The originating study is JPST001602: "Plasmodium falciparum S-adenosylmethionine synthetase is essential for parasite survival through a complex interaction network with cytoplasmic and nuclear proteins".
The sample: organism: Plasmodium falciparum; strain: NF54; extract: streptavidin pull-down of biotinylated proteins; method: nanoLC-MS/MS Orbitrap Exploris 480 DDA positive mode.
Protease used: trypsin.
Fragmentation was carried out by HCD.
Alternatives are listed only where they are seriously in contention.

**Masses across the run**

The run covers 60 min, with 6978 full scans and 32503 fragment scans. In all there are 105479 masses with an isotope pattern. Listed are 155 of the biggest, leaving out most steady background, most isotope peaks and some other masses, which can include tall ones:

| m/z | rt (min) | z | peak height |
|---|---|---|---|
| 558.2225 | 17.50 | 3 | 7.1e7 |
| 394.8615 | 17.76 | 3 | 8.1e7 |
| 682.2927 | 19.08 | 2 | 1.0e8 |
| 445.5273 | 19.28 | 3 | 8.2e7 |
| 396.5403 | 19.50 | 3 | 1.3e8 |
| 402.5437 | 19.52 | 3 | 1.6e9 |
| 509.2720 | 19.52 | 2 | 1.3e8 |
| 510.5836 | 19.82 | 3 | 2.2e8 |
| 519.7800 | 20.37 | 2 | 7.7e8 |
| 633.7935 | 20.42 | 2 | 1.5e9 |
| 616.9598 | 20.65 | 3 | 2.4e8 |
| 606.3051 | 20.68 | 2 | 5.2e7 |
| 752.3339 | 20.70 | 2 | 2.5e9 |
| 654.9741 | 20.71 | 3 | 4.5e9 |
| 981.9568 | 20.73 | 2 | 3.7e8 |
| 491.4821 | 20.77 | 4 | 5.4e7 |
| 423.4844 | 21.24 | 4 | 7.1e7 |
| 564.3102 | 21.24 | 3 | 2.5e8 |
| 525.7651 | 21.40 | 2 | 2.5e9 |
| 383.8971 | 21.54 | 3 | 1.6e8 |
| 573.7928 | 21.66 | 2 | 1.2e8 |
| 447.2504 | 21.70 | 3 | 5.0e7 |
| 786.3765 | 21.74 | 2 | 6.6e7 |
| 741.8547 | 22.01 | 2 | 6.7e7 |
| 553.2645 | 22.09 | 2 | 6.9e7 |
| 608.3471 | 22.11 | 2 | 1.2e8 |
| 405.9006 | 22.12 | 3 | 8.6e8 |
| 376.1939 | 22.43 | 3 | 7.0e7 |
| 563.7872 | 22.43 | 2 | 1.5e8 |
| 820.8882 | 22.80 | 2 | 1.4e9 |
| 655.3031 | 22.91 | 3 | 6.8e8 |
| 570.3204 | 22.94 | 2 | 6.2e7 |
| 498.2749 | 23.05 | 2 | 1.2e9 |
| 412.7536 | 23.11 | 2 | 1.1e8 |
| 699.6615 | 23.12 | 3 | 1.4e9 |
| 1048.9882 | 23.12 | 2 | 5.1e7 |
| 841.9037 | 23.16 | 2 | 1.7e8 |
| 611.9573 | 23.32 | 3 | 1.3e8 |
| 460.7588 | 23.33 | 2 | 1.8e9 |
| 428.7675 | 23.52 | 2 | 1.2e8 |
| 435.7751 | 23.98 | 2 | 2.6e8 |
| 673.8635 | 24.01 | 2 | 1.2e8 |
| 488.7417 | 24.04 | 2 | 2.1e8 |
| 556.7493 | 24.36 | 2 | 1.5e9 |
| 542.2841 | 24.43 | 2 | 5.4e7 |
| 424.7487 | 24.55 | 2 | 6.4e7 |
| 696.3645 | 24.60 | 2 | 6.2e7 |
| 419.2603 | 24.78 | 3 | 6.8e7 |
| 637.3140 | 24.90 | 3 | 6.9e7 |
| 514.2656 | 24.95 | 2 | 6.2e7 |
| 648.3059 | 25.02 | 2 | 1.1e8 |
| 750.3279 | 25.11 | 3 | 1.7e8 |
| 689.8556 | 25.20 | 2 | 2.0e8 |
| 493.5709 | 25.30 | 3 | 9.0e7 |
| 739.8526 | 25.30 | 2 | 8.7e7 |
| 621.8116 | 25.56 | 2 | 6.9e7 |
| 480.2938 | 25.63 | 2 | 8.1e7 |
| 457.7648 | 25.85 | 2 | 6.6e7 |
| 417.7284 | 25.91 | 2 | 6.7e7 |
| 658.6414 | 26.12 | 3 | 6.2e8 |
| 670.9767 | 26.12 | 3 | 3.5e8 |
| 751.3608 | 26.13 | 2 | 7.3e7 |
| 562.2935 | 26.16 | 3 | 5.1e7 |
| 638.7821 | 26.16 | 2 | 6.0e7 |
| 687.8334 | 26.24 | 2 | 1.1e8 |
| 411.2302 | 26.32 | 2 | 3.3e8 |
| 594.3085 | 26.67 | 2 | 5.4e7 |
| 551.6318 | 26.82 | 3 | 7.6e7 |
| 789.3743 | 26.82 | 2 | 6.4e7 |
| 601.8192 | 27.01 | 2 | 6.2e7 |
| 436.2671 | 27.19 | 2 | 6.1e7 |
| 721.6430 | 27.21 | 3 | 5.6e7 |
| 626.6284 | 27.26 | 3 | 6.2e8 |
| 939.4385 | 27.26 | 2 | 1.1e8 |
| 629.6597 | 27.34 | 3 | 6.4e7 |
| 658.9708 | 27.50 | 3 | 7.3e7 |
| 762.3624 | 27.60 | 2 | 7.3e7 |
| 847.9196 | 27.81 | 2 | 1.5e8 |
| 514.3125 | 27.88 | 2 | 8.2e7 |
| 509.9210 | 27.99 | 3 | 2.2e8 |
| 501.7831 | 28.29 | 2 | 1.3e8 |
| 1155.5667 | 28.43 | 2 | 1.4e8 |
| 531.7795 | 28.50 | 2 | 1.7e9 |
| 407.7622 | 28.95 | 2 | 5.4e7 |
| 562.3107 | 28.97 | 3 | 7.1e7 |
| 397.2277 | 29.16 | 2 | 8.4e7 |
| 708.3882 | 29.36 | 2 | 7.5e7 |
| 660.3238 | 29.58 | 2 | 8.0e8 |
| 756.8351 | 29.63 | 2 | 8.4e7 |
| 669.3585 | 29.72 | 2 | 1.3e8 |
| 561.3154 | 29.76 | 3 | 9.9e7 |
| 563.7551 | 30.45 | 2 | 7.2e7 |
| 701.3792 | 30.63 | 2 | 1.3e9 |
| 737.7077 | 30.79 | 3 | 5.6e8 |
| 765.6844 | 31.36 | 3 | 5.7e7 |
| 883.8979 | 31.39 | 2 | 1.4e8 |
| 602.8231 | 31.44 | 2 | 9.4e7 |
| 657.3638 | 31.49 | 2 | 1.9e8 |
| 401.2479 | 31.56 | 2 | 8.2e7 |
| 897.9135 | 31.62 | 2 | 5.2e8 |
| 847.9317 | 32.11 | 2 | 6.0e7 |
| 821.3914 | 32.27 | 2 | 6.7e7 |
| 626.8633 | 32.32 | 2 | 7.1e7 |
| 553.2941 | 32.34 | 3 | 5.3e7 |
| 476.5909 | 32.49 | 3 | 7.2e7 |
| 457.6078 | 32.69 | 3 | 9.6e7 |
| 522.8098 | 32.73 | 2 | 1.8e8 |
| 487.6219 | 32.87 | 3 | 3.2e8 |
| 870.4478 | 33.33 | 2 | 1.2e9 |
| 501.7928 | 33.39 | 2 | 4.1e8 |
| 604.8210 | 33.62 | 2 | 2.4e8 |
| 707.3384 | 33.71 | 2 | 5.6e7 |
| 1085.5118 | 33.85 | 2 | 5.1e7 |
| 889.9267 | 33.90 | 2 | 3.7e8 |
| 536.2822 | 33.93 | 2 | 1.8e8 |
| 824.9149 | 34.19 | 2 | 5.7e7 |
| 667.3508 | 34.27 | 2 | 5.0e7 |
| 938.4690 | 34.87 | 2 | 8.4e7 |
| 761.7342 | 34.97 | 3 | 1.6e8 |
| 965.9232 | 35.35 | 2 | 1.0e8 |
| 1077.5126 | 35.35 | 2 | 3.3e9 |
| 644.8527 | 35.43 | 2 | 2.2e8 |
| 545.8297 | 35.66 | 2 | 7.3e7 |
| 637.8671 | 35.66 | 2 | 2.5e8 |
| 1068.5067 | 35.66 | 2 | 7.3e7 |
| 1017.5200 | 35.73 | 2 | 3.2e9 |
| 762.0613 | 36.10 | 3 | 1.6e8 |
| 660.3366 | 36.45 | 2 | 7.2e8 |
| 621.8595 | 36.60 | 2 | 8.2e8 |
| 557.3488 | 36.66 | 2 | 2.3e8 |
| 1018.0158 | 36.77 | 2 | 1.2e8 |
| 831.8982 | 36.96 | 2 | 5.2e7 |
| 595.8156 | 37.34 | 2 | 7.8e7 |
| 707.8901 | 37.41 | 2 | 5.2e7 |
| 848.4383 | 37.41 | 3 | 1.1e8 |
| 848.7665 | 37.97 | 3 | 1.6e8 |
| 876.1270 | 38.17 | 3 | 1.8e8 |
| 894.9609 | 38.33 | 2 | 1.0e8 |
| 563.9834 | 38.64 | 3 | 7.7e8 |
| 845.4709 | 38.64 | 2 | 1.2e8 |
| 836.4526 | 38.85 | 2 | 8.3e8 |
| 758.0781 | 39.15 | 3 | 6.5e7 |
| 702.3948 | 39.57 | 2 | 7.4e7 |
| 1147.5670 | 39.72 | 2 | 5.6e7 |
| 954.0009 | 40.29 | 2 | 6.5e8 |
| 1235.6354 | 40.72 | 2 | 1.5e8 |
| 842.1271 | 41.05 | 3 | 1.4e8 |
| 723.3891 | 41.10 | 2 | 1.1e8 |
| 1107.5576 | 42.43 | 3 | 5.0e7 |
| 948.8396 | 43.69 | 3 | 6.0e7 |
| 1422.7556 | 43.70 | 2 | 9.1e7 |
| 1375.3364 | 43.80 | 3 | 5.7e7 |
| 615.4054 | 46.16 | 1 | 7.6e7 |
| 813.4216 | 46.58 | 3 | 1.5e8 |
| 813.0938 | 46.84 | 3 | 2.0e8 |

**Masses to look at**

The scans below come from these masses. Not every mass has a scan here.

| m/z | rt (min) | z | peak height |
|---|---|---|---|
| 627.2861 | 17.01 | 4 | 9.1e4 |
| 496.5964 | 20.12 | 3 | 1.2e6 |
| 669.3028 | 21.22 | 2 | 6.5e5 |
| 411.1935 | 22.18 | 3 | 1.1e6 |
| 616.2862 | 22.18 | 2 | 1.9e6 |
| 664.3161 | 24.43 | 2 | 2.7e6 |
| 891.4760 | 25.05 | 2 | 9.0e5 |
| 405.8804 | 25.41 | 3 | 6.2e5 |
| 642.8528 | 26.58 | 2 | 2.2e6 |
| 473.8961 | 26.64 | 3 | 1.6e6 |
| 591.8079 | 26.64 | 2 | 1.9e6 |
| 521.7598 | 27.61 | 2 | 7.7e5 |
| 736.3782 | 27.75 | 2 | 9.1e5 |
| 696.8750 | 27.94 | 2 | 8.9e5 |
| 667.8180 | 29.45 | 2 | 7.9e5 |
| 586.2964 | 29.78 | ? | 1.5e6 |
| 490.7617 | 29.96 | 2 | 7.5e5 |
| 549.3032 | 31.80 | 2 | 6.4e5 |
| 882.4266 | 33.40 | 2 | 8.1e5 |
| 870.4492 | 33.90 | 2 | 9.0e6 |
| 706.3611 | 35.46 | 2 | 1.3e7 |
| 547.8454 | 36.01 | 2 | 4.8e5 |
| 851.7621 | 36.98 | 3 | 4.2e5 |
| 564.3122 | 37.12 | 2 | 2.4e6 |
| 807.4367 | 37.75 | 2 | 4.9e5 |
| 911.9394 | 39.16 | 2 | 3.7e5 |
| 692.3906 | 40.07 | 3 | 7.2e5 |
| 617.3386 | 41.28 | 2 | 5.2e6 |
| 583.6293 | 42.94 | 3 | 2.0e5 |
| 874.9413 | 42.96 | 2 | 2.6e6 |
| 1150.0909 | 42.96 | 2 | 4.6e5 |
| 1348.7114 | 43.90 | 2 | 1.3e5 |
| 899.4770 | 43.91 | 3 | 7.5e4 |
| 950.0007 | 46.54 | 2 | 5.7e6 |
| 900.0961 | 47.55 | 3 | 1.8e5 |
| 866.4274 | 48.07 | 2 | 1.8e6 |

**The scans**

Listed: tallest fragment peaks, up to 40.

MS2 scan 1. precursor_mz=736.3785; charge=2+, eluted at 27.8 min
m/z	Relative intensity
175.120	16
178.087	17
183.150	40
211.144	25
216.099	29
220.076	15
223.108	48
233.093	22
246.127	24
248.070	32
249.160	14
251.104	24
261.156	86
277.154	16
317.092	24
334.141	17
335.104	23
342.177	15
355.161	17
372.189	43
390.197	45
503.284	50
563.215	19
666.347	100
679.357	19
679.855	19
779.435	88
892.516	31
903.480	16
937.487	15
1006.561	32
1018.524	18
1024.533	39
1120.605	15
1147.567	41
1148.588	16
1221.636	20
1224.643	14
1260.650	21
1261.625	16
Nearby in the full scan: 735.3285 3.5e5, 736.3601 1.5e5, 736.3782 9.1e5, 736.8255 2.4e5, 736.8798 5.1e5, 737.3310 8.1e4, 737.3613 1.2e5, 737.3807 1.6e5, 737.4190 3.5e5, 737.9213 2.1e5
Peptide call: YSTNNLIYIENK
Conf.: high, 99%
What each peak is:
- int. TN, 216.099
- a2, 223.108
- b2-H2O, 233.093
- int. IY-CO, 249.160
- b2, 251.104
- y2, 261.156
- int. IY, 277.154
- b3-H2O, 334.141
- int. NNL, 342.177
- y3-H2O, 372.189
- y3, 390.197
- y4, 503.284
- b5-NH3, 563.215
- y5, 666.347
- y6, 779.435
- y7, 892.516
- y8, 1006.561
- y9, 1120.605
- y10, 1221.636

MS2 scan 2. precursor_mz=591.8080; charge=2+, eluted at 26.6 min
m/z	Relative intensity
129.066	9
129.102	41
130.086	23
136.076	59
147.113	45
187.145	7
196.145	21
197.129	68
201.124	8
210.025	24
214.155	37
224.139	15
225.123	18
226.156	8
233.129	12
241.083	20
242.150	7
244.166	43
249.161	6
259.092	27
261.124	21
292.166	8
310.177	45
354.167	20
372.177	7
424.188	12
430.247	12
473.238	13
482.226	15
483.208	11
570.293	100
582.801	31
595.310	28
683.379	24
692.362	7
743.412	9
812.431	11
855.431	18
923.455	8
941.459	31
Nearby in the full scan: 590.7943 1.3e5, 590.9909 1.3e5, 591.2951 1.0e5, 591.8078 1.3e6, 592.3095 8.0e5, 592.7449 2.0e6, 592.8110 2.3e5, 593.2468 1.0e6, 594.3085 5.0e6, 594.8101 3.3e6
Peptide call: QLEELPYYK
Conf.: high, 99%
What each peak is:
- y1-H2O, 129.102
- y1-NH3, 130.086
- Imm-Y, 136.076
- y1, 147.113
- a2, 214.155
- b2-H2O, 224.139
- b2-NH3, 225.123
- int. PY-CO, 233.129
- int. EE-H2O, 241.083
- b2, 242.150
- int. EE, 259.092
- int. PY, 261.124
- y2-H2O, 292.166
- y2, 310.177
- b3-NH3, 354.167
- int. LEE, 372.177
- int. PYY, 424.188
- y3, 473.238
- b4-H2O, 482.226
- b4-NH3, 483.208
- y4, 570.293
- prec-H2O++, 582.801
- b5-H2O, 595.310
- y5, 683.379
- b6-H2O, 692.362
- b7-H2O, 855.431
- y7-H2O, 923.455
- y7, 941.459

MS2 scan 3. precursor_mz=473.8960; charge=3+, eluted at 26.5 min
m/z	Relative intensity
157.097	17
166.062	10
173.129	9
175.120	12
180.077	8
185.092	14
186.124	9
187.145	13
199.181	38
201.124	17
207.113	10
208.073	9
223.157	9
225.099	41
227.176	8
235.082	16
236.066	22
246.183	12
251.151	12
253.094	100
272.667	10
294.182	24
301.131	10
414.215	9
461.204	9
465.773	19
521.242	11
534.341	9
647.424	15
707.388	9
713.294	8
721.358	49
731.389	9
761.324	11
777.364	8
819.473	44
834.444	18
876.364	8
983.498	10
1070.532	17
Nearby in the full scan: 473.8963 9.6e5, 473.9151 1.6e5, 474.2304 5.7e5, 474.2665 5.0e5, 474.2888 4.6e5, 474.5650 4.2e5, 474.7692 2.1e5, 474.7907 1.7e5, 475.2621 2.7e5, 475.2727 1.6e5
Peptide call: DHPSFEYHIFK
Conf.: high, 99%
What each peak is:
- a2, 225.099
- b2-H2O, 235.082
- b2, 253.094
- y4++, 272.667
- y2, 294.182
- int. YHI, 414.215
- int. PSFE, 461.204
- y5, 707.388
- b6, 713.294
- int. PSFEYH, 761.324
- b7, 876.364
- y7, 983.498
- y8, 1070.532

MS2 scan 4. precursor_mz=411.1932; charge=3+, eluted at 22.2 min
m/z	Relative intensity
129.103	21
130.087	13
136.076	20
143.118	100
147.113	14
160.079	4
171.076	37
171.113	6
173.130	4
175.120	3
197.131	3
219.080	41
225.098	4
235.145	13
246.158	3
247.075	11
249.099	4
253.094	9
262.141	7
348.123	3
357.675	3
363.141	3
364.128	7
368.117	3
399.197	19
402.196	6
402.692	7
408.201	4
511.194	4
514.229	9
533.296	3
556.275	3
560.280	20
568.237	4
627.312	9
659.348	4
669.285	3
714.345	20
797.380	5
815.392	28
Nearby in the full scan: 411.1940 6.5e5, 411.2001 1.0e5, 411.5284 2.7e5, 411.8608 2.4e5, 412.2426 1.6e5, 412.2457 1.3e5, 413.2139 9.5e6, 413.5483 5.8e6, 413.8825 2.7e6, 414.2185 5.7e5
Peptide call: GIDMTSLDHDK
Conf.: high, 99%
What each peak is:
- y1-H2O, 129.103
- y1-NH3, 130.087
- a2, 143.118
- y1, 147.113
- b2, 171.113
- int. DM-CO, 219.080
- int. DH-CO, 225.098
- int. DM, 247.075
- int. DH, 253.094
- y2, 262.141
- int. DMT, 348.123
- y6++, 357.675
- y3, 399.197
- y7++, 408.201
- y4, 514.229
- y5, 627.312
- y6, 714.345
- y7-H2O, 797.380
- y7, 815.392

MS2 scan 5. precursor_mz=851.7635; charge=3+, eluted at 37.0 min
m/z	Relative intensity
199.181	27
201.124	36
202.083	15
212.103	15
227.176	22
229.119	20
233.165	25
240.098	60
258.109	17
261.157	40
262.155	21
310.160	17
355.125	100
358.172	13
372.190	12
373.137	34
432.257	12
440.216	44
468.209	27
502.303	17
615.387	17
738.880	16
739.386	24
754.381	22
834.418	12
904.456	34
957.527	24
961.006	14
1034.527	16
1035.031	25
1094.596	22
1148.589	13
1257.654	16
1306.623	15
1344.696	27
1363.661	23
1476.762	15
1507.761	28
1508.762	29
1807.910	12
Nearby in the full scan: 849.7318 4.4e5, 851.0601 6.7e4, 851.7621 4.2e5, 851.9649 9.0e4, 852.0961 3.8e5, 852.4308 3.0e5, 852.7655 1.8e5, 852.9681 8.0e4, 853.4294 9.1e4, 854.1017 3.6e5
Peptide call: EQDIFISNVYSYHNLDILQNK
Conf.: high, 99%
What each peak is:
- int. IL-CO, 199.181
- int. IS, 201.124
- int. SN, 202.083
- int. IL, 227.176
- int. DI, 229.119
- b2-H2O, 240.098
- b2, 258.109
- y2, 261.157
- b3-H2O, 355.125
- y3-NH3, 372.190
- b3, 373.137
- b4-H2O, 468.209
- y4, 502.303
- y5, 615.387
- y12++, 754.381
- y15++, 904.456
- y8, 957.527
- y16++, 961.006
- y17++, 1034.527
- y17++ isotope, 1035.031
- y9, 1094.596
- y19++, 1148.589
- y10, 1257.654
- y11, 1344.696
- y12, 1507.761
- y12 isotope, 1508.762
- y15, 1807.910

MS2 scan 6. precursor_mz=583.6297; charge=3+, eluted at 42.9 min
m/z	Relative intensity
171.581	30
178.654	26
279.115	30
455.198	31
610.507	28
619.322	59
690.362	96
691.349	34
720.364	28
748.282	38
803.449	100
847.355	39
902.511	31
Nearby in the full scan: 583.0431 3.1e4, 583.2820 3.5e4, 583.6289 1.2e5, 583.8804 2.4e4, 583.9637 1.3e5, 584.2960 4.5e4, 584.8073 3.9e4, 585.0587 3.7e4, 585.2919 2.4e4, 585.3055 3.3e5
Peptide call: C(+57.02)GDGTTGVVVLAAEMLR
Conf.: fairly high, 90%
What each peak is:
- y5, 619.322
- y6, 690.362
- b8, 748.282
- y7, 803.449
- b9, 847.355
- y8, 902.511

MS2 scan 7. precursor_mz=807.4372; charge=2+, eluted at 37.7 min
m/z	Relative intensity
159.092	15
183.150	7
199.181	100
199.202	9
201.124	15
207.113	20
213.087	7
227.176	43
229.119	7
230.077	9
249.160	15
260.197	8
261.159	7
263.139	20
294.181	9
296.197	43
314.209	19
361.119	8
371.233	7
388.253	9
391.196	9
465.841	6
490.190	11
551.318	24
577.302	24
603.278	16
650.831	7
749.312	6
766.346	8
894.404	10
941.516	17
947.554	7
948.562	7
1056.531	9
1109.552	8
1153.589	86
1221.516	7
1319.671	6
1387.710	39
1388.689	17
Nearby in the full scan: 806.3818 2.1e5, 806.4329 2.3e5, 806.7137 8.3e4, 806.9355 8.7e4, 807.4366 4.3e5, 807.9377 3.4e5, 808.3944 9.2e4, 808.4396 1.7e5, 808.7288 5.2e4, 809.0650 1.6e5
Peptide call: LISFPDYNIYQIK
Conf.: high, 99%
What each peak is:
- a2, 199.181
- int. IS, 201.124
- int. PD, 213.087
- b2, 227.176
- y2, 260.197
- b3-H2O, 296.197
- b3, 314.209
- y3-NH3, 371.233
- y3, 388.253
- int. YNI, 391.196
- int. PDYN, 490.190
- y4, 551.318
- y9++, 577.302
- int. PDYNI, 603.278
- y10++, 650.831
- int. PDYNIY, 766.346
- y7, 941.516
- y8, 1056.531
- y9, 1153.589
- y11, 1387.710

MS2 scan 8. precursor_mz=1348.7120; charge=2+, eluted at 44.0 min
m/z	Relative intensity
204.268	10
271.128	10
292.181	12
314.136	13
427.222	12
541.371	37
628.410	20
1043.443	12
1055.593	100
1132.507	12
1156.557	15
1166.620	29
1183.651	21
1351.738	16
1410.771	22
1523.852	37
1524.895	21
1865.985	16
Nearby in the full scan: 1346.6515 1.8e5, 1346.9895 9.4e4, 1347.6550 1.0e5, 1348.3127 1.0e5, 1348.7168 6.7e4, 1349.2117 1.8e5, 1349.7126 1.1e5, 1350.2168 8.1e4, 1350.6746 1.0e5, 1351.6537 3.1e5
Peptide call: FVDENNLNNILNIQPGC(+57.02)LSPLAIK
Conf.: fairly high, 90%
What each peak is:
- y5, 541.371
- y6, 628.410
- b9-NH3, 1043.443
- y10, 1055.593
- y11-NH3, 1166.620
- y11, 1183.651
- y13, 1410.771
- y14, 1523.852

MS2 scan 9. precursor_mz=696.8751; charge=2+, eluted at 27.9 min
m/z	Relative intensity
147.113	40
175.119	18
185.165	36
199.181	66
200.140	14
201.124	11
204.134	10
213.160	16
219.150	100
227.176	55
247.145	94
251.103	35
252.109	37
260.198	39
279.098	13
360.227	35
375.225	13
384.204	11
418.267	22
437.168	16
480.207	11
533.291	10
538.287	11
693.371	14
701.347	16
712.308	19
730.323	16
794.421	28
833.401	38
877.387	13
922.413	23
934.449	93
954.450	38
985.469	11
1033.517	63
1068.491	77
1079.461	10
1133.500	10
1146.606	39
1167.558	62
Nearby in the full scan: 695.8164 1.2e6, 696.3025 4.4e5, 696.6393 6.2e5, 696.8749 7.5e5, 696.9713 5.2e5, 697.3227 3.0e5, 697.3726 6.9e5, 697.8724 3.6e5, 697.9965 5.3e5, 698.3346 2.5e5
Peptide call: FVIVTGNEDGTIK
Conf.: high, 99%
What each peak is:
- y1, 147.113
- int. VI-CO, 185.165
- int. VT, 201.124
- int. VI, 213.160
- a2, 219.150
- b2, 247.145
- y2, 260.198
- b3, 360.227
- y4, 418.267
- y5, 533.291
- y8, 833.401
- y9, 934.449
- y10, 1033.517
- y11, 1146.606

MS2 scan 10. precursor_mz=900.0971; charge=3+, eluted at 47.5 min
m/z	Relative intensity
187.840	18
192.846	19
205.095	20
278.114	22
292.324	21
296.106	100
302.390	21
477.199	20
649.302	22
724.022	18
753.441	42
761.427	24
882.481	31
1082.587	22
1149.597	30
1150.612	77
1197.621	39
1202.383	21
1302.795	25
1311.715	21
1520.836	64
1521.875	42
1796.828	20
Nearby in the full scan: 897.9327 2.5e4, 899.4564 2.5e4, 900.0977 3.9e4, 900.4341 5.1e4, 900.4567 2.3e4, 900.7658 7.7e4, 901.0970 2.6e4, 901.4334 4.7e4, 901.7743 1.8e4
Peptide call: C(+57.02)YPTYDFAC(+57.02)PIIDSIEGVTHALR
Conf.: low, 60%
What each peak is:
- a2, 296.106
- int. PTYD, 477.199
- y7, 753.441
- y8, 882.481
- y10, 1082.587
- y11, 1197.621
- y14, 1520.836

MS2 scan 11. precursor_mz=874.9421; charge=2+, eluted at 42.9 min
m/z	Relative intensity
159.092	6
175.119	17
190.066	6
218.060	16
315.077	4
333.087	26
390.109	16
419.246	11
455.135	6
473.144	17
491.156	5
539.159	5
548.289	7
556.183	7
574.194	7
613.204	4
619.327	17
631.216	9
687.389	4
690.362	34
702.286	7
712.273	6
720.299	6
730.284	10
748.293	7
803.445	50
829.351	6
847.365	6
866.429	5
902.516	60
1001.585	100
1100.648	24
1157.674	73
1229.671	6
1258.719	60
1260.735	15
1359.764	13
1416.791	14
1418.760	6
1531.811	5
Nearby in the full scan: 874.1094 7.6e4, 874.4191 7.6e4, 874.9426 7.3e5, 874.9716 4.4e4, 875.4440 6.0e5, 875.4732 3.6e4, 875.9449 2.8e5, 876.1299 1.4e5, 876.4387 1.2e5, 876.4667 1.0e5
Same neutral mass as scan 6, in a different charge state and at about the same time. Shared peaks include that scan's b8, b9, y5, y6, y7 and y8.
Peptide call: C(+57.02)GDGTTGVVVLAAEMLR
Conf.: high, 99%
What each peak is:
- y1, 175.119
- a2, 190.066
- b2, 218.060
- b3-H2O, 315.077
- b3, 333.087
- b4, 390.109
- y3, 419.246
- b5-H2O, 473.144
- b5, 491.156
- y4, 548.289
- b6-H2O, 574.194
- y5, 619.327
- b7-H2O, 631.216
- y6, 690.362
- a8, 720.299
- b8-H2O, 730.284
- b8, 748.293
- y7, 803.445
- b9-H2O, 829.351
- b9, 847.365
- prec-NH3++, 866.429
- y8, 902.516
- y9, 1001.585
- y10, 1100.648
- y11, 1157.674
- y12, 1258.719
- y13, 1359.764
- y14, 1416.791
- y15, 1531.811

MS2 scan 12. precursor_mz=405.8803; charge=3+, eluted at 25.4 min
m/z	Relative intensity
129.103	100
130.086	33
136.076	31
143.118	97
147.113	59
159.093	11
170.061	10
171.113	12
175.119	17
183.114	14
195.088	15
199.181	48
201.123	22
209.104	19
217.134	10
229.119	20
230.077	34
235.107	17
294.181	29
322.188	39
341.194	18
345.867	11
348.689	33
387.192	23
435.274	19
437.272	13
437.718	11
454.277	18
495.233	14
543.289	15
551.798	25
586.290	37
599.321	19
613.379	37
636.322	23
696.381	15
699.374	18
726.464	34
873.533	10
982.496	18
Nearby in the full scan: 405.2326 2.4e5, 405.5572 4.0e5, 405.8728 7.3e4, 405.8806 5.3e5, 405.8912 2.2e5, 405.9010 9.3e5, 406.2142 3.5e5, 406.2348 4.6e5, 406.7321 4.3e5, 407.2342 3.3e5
Peptide call: IIDTHMMNLK
Conf.: high, 99%
What each peak is:
- y1-H2O, 129.103
- y1-NH3, 130.086
- y1, 147.113
- a2, 199.181
- y6++, 387.192
- y7++, 437.718
- y8++, 495.233
- y5, 636.322

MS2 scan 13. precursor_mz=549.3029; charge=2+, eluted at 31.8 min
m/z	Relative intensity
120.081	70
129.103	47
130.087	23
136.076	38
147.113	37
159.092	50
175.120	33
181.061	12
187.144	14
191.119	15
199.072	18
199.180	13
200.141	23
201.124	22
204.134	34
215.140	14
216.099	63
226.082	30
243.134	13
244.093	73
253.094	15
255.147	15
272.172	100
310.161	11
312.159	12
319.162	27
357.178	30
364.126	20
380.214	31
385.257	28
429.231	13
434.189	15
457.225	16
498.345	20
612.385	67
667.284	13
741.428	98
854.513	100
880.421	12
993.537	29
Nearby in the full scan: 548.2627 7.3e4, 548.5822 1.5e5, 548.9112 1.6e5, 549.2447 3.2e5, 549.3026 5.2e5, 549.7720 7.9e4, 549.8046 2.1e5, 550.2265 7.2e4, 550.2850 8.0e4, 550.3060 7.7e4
Peptide call: NELENLIPR
Conf.: high, 99%
What each peak is:
- y1, 175.120
- int. EL-CO, 215.140
- a2, 216.099
- b2-H2O, 226.082
- int. EL, 243.134
- b2, 244.093
- y2-NH3, 255.147
- y2, 272.172
- b3, 357.178
- y3, 385.257
- y4, 498.345
- y5, 612.385
- y6, 741.428
- y7, 854.513

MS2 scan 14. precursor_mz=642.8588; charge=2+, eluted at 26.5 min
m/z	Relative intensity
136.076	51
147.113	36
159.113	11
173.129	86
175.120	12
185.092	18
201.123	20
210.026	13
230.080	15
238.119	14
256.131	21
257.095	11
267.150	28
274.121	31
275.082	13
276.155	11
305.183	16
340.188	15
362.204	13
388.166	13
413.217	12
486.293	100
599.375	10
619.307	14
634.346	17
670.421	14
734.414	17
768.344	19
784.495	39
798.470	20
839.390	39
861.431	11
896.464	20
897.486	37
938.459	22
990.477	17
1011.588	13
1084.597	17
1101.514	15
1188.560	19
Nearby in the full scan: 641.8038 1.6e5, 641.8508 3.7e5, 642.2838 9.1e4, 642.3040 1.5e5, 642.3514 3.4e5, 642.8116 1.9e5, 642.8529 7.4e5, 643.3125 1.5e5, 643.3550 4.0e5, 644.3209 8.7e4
Peptide call: IC(+57.02)NVQAIPLEK
Conf.: fairly high, 90%
What each peak is:
- y1, 147.113
- b2, 274.121
- y2, 276.155
- int. PLE, 340.188
- b3, 388.166
- int. NVQA, 413.217
- y4, 486.293
- y5, 599.375
- prec-NH3++, 634.346
- y6, 670.421
- y7, 798.470
- b8, 896.464
- y9, 1011.588

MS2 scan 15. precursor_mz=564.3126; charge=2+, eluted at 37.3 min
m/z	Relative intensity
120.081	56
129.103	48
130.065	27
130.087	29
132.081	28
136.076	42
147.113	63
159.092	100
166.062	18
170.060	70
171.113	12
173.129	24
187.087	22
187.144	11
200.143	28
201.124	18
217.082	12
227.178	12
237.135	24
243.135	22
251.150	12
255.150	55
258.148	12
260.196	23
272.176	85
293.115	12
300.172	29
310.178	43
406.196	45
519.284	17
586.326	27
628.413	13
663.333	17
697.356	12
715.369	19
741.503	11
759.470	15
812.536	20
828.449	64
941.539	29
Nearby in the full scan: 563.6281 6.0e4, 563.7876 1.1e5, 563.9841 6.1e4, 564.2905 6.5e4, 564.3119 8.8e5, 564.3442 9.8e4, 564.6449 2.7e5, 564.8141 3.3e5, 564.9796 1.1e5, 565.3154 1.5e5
Peptide call: WLIEYIYK
Conf.: high, 99%
What each peak is:
- y1-H2O, 129.103
- y1-NH3, 130.087
- Imm-Y, 136.076
- y1, 147.113
- Imm-W, 159.092
- int. LI, 227.178
- int. IE, 243.135
- a2, 272.176
- int. EY, 293.115
- b2, 300.172
- y2, 310.178
- int. IEY, 406.196
- int. LIEY, 519.284
- y4, 586.326
- y5-H2O, 697.356
- y5, 715.369
- y6, 828.449
- y7, 941.539

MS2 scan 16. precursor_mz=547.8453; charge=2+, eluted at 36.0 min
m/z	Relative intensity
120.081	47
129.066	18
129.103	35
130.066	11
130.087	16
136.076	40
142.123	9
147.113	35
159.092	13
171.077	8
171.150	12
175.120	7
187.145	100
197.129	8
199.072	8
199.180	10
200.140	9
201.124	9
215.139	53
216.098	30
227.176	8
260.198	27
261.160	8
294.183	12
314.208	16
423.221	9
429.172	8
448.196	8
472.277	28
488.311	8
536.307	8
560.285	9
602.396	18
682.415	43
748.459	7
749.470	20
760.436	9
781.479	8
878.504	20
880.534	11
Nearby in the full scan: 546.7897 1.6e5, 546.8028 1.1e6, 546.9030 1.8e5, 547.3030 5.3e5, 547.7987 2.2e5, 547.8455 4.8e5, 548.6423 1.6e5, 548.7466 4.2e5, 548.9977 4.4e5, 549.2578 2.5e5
Peptide call: TIVVPLPDIK
Conf.: high, 99%
What each peak is:
- y1-H2O, 129.103
- y1-NH3, 130.087
- y1, 147.113
- a2, 187.145
- b2-H2O, 197.129
- b2, 215.139
- y2, 260.198
- b3, 314.208
- int. PLPD, 423.221
- y4, 472.277
- y9-H2O++, 488.311
- int. PLPDI, 536.307
- y6, 682.415
- y7, 781.479

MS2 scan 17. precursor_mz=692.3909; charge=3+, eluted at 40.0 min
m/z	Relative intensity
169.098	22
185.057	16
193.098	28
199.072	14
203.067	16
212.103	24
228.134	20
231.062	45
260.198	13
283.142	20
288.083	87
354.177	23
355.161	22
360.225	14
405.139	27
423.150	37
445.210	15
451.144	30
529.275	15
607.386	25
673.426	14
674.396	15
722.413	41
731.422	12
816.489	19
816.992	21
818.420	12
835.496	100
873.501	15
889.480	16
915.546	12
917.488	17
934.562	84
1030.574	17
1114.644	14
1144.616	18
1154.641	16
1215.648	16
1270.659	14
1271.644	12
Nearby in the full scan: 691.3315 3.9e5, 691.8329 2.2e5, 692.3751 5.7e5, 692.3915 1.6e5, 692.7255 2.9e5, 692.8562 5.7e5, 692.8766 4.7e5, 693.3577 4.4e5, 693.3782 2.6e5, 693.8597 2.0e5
Peptide call: ESINPAVHLLQEASLINVK
Conf.: fairly high, 90%
What each peak is:
- b2-H2O, 199.072
- y3, 360.225
- y6, 673.426
- y12-NH3++, 674.396
- y15++, 816.489
- y15++ isotope, 816.992
- y8, 873.501
- y10, 1114.644
Apparently also in the isolation window: DDGYVIDFSILK [z=2] - b2 231.062, y2 260.198, b3 288.083, b4 451.144, y5 607.386, y6 722.413, y7 835.496, y8 934.562

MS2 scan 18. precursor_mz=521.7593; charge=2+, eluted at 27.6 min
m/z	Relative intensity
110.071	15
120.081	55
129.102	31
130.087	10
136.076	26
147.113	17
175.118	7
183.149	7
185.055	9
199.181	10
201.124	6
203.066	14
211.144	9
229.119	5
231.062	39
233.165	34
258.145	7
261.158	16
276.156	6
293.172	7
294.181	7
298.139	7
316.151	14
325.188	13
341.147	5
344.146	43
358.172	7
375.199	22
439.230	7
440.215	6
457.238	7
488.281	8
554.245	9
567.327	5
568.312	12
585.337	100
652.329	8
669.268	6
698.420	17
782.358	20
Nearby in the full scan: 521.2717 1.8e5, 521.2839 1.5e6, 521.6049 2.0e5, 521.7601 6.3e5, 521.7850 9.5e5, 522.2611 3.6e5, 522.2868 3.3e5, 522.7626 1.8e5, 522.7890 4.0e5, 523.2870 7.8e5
Peptide call: FIIDYDEK
Conf.: high, 99%
What each peak is:
- Imm-F, 120.081
- y1-H2O, 129.102
- y1-NH3, 130.087
- Imm-Y, 136.076
- y1, 147.113
- a2, 233.165
- y2-H2O, 258.145
- b2, 261.158
- y2, 276.156
- y4, 554.245
- b5, 652.329
- y5, 669.268
- y6, 782.358

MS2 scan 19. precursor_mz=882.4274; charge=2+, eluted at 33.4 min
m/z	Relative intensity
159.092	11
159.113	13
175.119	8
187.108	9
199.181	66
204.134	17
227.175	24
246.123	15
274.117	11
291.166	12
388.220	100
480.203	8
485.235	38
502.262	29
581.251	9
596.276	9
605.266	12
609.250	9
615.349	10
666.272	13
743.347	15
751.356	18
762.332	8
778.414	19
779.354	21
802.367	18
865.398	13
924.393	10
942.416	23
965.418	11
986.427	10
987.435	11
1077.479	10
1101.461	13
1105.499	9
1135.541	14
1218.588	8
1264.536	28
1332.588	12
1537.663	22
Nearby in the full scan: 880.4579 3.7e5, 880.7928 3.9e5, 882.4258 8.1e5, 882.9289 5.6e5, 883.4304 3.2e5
Peptide call: LLDNETLYYLNPSGK with an aluminium ion in place of three protons (+23.958 Da); the site is not settled
Conf.: fairly high, 90%
What each peak is:
- y2-NH3, 187.108
- a2, 199.181
- y2, 204.134
- b2, 227.175
- y3, 291.166
- y4, 388.220
- b4, 480.203
- y5-NH3, 485.235
- y5, 502.262
- a5, 581.251
- b5, 609.250
- y6, 615.349
- y7, 778.414
- b8, 986.427
- b8 isotope, 987.435
- y13, 1537.663

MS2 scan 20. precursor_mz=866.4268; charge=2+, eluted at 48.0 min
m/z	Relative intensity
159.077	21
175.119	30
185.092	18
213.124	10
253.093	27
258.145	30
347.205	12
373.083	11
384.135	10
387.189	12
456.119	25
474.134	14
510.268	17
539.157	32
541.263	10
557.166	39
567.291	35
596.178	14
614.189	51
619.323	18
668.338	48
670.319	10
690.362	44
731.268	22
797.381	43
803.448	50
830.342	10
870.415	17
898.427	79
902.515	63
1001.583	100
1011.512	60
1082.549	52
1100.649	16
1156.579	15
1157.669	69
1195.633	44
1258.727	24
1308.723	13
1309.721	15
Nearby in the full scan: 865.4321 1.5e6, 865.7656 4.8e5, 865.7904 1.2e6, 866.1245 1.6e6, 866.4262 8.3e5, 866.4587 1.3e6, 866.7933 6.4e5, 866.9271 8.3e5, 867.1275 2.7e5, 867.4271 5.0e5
Against scan 6, this peptide measures about 17.03 Da lighter. Shared peaks include scan 6's y5, y6, y7 and y8. Shifted by that mass: scan 6's b8 to 731.268, b9 to 830.342.
Peptide call: C(+39.99)GDGTTGVVVLAAEMLR
Conf.: medium, 70%
What each peak is:
- int. GT, 159.077
- y1, 175.119
- int. TGV, 258.145
- b4, 373.083
- b5-H2O, 456.119
- b5, 474.134
- b6-H2O, 557.166
- b7-H2O, 614.189
- y5, 619.323
- y6, 690.362
- b8, 731.268
- y7, 803.448
- b9, 830.342
- y8, 902.515
- y9, 1001.583
- y10, 1100.649
- y11, 1157.669
- y12, 1258.727

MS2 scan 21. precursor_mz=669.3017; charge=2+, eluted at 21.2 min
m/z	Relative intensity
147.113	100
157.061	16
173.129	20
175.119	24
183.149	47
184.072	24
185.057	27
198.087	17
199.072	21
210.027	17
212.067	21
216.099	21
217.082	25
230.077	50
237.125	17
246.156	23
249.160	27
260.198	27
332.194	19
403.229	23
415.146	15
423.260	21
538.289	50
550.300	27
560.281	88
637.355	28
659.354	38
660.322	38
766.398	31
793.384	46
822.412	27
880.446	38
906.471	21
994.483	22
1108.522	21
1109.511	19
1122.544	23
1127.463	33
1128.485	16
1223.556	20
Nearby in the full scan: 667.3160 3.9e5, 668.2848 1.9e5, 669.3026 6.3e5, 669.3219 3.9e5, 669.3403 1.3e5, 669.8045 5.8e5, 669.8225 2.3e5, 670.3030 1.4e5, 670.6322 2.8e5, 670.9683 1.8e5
Peptide call: NN(+0.98)NNNEVDYIK
Conf.: medium, 75%
Could also be: N(+0.98)NNNNEVDYIK (very low, 20%)
The site of the modification is ambiguous.
What each peak is (first sequence):
- y1, 147.113
- b2-H2O, 212.067
- b2, 230.077
- y2, 260.198
- y3, 423.260
- y4, 538.289
- y5, 637.355
- y6, 766.398
- y7, 880.446
- y8, 994.483
- y9, 1108.522
- y10, 1223.556

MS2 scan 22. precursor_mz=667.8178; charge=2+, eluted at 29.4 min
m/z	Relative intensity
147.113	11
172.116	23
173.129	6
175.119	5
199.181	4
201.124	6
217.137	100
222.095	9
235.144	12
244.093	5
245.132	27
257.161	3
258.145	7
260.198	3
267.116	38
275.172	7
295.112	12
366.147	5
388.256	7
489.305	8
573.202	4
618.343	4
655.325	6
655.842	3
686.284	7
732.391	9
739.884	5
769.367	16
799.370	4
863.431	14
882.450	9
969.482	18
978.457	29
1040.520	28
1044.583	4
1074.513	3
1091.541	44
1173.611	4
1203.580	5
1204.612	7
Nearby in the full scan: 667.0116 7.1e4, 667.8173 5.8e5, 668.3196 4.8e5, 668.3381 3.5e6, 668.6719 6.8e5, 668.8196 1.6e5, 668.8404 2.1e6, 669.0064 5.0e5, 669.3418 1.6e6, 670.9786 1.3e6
Peptide call: MYASLNSVMYR
Conf.: high, 99%
What each peak is:
- y1, 175.119
- a2, 267.116
- b2, 295.112
- b3, 366.147
- y5, 655.325
- y6, 769.367
- y7, 882.450
- y8, 969.482
- y9, 1040.520
- y10, 1203.580

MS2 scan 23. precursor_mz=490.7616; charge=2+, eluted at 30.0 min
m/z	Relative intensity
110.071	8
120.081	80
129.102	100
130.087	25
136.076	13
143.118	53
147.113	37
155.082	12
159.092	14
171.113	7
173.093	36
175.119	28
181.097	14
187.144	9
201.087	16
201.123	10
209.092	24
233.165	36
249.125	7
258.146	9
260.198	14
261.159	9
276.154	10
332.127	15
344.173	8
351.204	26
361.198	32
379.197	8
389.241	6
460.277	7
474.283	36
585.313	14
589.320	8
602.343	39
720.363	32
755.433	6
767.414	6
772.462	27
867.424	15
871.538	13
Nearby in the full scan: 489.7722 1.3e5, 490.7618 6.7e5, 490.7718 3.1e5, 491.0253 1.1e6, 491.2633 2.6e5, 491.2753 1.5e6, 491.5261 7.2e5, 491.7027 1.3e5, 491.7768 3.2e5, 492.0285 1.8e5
Peptide call: LFMEALEK
Conf.: high, 99%
What each peak is:
- Imm-F, 120.081
- y1-H2O, 129.102
- y1-NH3, 130.087
- y1, 147.113
- a2, 233.165
- y2-H2O, 258.146
- b2, 261.159
- y2, 276.154
- int. MEA, 332.127
- y3, 389.241
- y4, 460.277
- y5, 589.320
- y6, 720.363
- y7, 867.424

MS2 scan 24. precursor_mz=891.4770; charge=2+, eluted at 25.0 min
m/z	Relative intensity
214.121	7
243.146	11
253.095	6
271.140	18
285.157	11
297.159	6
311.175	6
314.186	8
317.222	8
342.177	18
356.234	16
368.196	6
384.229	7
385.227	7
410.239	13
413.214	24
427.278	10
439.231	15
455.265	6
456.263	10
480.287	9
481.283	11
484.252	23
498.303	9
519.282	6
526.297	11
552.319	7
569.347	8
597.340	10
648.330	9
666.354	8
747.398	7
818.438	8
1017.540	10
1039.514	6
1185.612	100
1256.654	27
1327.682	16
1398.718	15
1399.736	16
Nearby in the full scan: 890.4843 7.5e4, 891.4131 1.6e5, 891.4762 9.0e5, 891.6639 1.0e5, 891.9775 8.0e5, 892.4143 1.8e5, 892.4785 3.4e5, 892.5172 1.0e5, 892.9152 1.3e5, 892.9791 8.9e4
Peptide call: IGGGVAAAPAGAAAVETAEAK
Conf.: high, 99%
What each peak is:
- int. GGV, 214.121
- int. GGGV, 271.140
- b4, 285.157
- int. APAG, 297.159
- int. AAAP, 311.175
- a5, 356.234
- int. PAGAA, 368.196
- b5, 384.229
- int. PAGAAA, 439.231
- b6, 455.265
- y5, 519.282
- b7, 526.297
- a8, 569.347
- b8, 597.340
- y6, 648.330
- y7, 747.398
- y8, 818.438
- y11, 1017.540
- y13, 1185.612
- y14, 1256.654
- y15, 1327.682
- y16, 1398.718

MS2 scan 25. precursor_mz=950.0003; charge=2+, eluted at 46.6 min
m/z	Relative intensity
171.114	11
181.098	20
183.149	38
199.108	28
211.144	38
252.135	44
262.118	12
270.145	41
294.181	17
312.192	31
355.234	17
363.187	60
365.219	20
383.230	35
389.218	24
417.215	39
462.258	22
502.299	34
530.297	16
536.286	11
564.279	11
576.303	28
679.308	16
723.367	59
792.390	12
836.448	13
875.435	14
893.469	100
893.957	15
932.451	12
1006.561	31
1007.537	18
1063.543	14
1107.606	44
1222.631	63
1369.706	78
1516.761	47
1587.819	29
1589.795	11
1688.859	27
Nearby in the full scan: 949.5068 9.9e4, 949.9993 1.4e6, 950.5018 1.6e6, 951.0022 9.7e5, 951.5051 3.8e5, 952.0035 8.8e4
Peptide call: LPTAFFDTLGIFNVSEK
Conf.: high, 99%
What each peak is:
- int. LG, 171.114
- int. PT-H2O, 181.098
- a2, 183.149
- int. PT, 199.108
- b2, 211.144
- int. PTA-H2O, 252.135
- int. FN, 262.118
- int. PTA, 270.145
- b3-H2O, 294.181
- b3, 312.192
- a4, 355.234
- y3, 363.187
- b4-H2O, 365.219
- b4, 383.230
- int. PTAF, 417.215
- y4, 462.258
- a5, 502.299
- b5, 530.297
- int. PTAFF, 564.279
- y5, 576.303
- int. PTAFFD, 679.308
- y6, 723.367
- b7, 792.390
- y7, 836.448
- b8-H2O, 875.435
- y8, 893.469
- y9, 1006.561
- b10, 1063.543
- y10, 1107.606
- y11, 1222.631
- y12, 1369.706
- y13, 1516.761
- y14, 1587.819
- y15, 1688.859

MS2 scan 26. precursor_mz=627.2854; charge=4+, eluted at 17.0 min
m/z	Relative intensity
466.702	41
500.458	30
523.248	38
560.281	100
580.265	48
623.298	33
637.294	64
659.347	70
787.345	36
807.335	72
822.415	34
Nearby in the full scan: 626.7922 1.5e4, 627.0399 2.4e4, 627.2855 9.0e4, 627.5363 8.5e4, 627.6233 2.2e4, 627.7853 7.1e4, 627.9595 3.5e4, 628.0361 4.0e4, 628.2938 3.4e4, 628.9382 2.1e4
Peptide call: NN(+0.98)IHHSNNINNVNNVNC(+57.02)GDDVK
Conf.: very low, 30%
Could also be: NNIHHSNN(+0.98)INNVNNVNC(+57.02)GDDVK (very low, 20%); NNIHHSN(+0.98)NINNVNNVNC(+57.02)GDDVK (very low, 20%); N(+0.98)NIHHSNNINNVNNVNC(+57.02)GDDVK (very low, 10%)
The site of the modification is ambiguous.
What each peak is (first sequence):
- b8++, 466.702
- b9++, 523.248
- b10++, 580.265
- b11++, 637.294
- b21+++, 787.345
- y7, 807.335

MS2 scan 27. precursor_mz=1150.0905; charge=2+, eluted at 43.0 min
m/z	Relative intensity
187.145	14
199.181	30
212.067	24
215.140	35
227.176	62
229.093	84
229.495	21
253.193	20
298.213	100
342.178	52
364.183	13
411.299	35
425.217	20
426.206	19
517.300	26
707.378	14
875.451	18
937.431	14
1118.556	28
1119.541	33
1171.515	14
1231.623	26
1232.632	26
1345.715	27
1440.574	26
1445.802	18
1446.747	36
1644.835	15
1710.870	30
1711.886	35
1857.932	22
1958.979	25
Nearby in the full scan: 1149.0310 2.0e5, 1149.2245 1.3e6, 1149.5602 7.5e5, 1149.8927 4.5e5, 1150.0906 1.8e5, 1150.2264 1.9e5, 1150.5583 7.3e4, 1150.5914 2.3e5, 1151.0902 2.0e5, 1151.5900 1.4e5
Peptide call: NNITFTYTLLNENMLQEIK
Conf.: fairly high, 90%
What each peak is:
- b2-NH3, 212.067
- b2, 229.093
- b3, 342.178
- b4-H2O, 425.217
- b4-NH3, 426.206
- y4, 517.300
- y7, 875.451
- b8-H2O, 937.431
- y9, 1118.556
- y10, 1231.623
- y10 isotope, 1232.632

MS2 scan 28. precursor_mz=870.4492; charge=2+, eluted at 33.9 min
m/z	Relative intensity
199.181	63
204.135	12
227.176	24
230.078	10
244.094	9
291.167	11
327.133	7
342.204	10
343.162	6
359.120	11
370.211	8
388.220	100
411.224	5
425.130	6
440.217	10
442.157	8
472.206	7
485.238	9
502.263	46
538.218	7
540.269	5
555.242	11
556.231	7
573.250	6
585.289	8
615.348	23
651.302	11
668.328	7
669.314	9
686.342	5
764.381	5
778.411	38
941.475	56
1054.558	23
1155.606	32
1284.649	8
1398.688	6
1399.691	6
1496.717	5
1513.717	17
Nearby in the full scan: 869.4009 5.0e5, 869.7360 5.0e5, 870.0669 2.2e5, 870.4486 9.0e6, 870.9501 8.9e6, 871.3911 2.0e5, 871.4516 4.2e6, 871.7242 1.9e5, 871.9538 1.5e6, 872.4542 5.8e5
Compared with scan 19, this peptide measures about 23.96 Da lighter. Shared peaks include that scan's b2, y2, y3, y4, y5, y6 and y7. Shifted by that mass: scan 19's b5 to 585.289, y13 to 1513.717.
Peptide call: LLDNETLYYLNPSGK
Conf.: high, 99%
What each peak is:
- a2, 199.181
- y2, 204.135
- b2, 227.176
- int. DN, 230.078
- int. NE, 244.094
- y3, 291.167
- int. YY, 327.133
- b3, 342.204
- int. LDN, 343.162
- int. DNE, 359.120
- y4-H2O, 370.211
- y4, 388.220
- int. LYY, 440.217
- int. LDNE, 472.206
- y5-NH3, 485.238
- y5, 502.263
- b5, 585.289
- y6, 615.348
- b6-H2O, 668.328
- b6-NH3, 669.314
- b6, 686.342
- y7, 778.411
- y8, 941.475
- y9, 1054.558
- y10, 1155.606
- y11, 1284.649
- y12, 1398.688
- y12 isotope, 1399.691
- y13, 1513.717

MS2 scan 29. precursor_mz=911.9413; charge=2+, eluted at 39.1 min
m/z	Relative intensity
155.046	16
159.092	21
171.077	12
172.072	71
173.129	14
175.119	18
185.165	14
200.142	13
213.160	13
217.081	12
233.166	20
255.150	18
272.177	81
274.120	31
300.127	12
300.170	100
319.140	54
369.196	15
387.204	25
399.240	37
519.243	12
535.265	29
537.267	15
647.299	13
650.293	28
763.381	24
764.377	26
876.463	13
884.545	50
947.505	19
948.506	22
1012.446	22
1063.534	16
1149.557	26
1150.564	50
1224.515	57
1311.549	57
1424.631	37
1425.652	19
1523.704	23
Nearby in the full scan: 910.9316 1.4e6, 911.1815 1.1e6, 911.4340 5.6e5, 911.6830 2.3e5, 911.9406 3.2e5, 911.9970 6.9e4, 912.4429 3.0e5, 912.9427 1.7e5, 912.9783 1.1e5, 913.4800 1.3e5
Peptide call: WLVISPDSFMQNEEK
Conf.: high, 99%
What each peak is:
- Imm-W, 159.092
- a2, 272.177
- b2, 300.170
- b3, 399.240
- y4, 519.243
- y5, 647.299
- y8, 1012.446
- y10, 1224.515
- y11, 1311.549
- y12, 1424.631
- y13, 1523.704

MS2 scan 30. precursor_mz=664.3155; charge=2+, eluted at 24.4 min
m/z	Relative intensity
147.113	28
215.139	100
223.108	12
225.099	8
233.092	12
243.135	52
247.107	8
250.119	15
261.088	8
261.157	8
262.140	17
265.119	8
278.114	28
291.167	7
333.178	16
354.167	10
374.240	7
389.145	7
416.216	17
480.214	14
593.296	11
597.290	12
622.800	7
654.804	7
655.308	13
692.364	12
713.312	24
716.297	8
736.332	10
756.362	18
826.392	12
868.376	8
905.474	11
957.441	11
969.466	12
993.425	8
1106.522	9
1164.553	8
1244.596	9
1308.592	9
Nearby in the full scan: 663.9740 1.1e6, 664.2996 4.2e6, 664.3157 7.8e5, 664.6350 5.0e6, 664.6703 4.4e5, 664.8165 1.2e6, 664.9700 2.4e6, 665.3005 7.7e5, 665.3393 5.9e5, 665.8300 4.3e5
Peptide call: QEIMIGYSDSGK
Conf.: fairly high, 90%
What each peak is:
- y1, 147.113
- y3, 291.167
- b3-NH3, 354.167
- prec-H2O++, 655.308
- y7, 713.312
- y8, 826.392
- y9, 957.441
Apparently also in the isolation window: LEYNYNSHNVYIM(+15.99)ADK [z=3] - b2 243.135, y2 262.140, y3 333.178, y4 480.214, y5 593.296, y6 756.362, y8 969.466

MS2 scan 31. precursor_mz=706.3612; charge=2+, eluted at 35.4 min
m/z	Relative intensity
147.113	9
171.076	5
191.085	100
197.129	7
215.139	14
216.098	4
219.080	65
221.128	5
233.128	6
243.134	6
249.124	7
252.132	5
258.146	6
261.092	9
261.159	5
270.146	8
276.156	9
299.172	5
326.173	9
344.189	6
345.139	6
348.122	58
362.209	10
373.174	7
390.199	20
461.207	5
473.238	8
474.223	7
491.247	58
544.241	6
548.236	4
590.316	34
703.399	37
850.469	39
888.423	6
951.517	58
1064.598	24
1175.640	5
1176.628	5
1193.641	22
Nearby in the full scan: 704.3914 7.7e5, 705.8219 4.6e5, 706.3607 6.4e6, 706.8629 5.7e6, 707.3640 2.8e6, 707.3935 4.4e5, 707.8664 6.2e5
Peptide call: SMELTFLVTNEK
Conf.: high, 99%
What each peak is:
- y1, 147.113
- a2, 191.085
- int. LT-H2O, 197.129
- int. LT, 215.139
- int. TN, 216.098
- b2, 219.080
- int. TF-CO, 221.128
- int. EL, 243.134
- int. TF, 249.124
- y2-H2O, 258.146
- int. ME, 261.092
- int. FL, 261.159
- y2, 276.156
- int. TNE, 345.139
- b3, 348.122
- int. LTF, 362.209
- y3-NH3, 373.174
- y3, 390.199
- b4, 461.207
- y4-H2O, 473.238
- y4-NH3, 474.223
- y4, 491.247
- b5-H2O, 544.241
- y5, 590.316
- y6, 703.399
- y7, 850.469
- y8, 951.517
- y9, 1064.598
- y10-H2O, 1175.640
- y10, 1193.641

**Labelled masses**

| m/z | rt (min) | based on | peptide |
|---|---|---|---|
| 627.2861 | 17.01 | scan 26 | NN(+0.98)IHHSNNINNVNNVNC(+57.02)GDDVK (only a guess) |
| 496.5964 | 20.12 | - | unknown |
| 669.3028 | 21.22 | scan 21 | NN(+0.98)NNNEVDYIK (site uncertain) |
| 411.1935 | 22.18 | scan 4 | GIDMTSLDHDK |
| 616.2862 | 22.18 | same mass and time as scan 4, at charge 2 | GIDMTSLDHDK |
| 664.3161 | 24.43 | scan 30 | QEIMIGYSDSGK |
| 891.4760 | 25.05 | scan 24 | IGGGVAAAPAGAAAVETAEAK |
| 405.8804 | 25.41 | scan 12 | IIDTHMMNLK |
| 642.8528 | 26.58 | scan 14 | IC(+57.02)NVQAIPLEK |
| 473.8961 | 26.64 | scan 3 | DHPSFEYHIFK |
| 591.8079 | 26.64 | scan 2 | QLEELPYYK |
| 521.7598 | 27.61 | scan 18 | FIIDYDEK |
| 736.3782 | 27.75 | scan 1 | YSTNNLIYIENK |
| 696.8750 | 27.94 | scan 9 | FVIVTGNEDGTIK |
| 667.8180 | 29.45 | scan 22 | MYASLNSVMYR |
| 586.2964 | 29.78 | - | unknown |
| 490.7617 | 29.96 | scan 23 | LFMEALEK |
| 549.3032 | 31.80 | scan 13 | NELENLIPR |
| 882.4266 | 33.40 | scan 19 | LLDNETLYYLNPSGK with an aluminium ion in place of three protons (+23.958 Da); the site is not settled |
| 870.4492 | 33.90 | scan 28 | LLDNETLYYLNPSGK |
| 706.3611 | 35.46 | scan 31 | SMELTFLVTNEK |
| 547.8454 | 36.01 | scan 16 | TIVVPLPDIK |
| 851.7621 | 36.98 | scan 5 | EQDIFISNVYSYHNLDILQNK |
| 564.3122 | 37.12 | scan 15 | WLIEYIYK |
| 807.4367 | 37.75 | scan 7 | LISFPDYNIYQIK |
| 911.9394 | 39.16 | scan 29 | WLVISPDSFMQNEEK |
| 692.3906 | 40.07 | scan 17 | ESINPAVHLLQEASLINVK |
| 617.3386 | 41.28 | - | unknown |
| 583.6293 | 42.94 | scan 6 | C(+57.02)GDGTTGVVVLAAEMLR |
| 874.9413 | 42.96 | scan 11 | C(+57.02)GDGTTGVVVLAAEMLR |
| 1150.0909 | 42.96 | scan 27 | NNITFTYTLLNENMLQEIK |
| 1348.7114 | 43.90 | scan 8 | FVDENNLNNILNIQPGC(+57.02)LSPLAIK |
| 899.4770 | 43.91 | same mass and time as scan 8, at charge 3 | FVDENNLNNILNIQPGC(+57.02)LSPLAIK |
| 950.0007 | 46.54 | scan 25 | LPTAFFDTLGIFNVSEK |
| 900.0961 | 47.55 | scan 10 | C(+57.02)YPTYDFAC(+57.02)PIIDSIEGVTHALR (uncertain) |
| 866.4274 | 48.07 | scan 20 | C(+39.99)GDGTTGVVVLAAEMLR (uncertain) |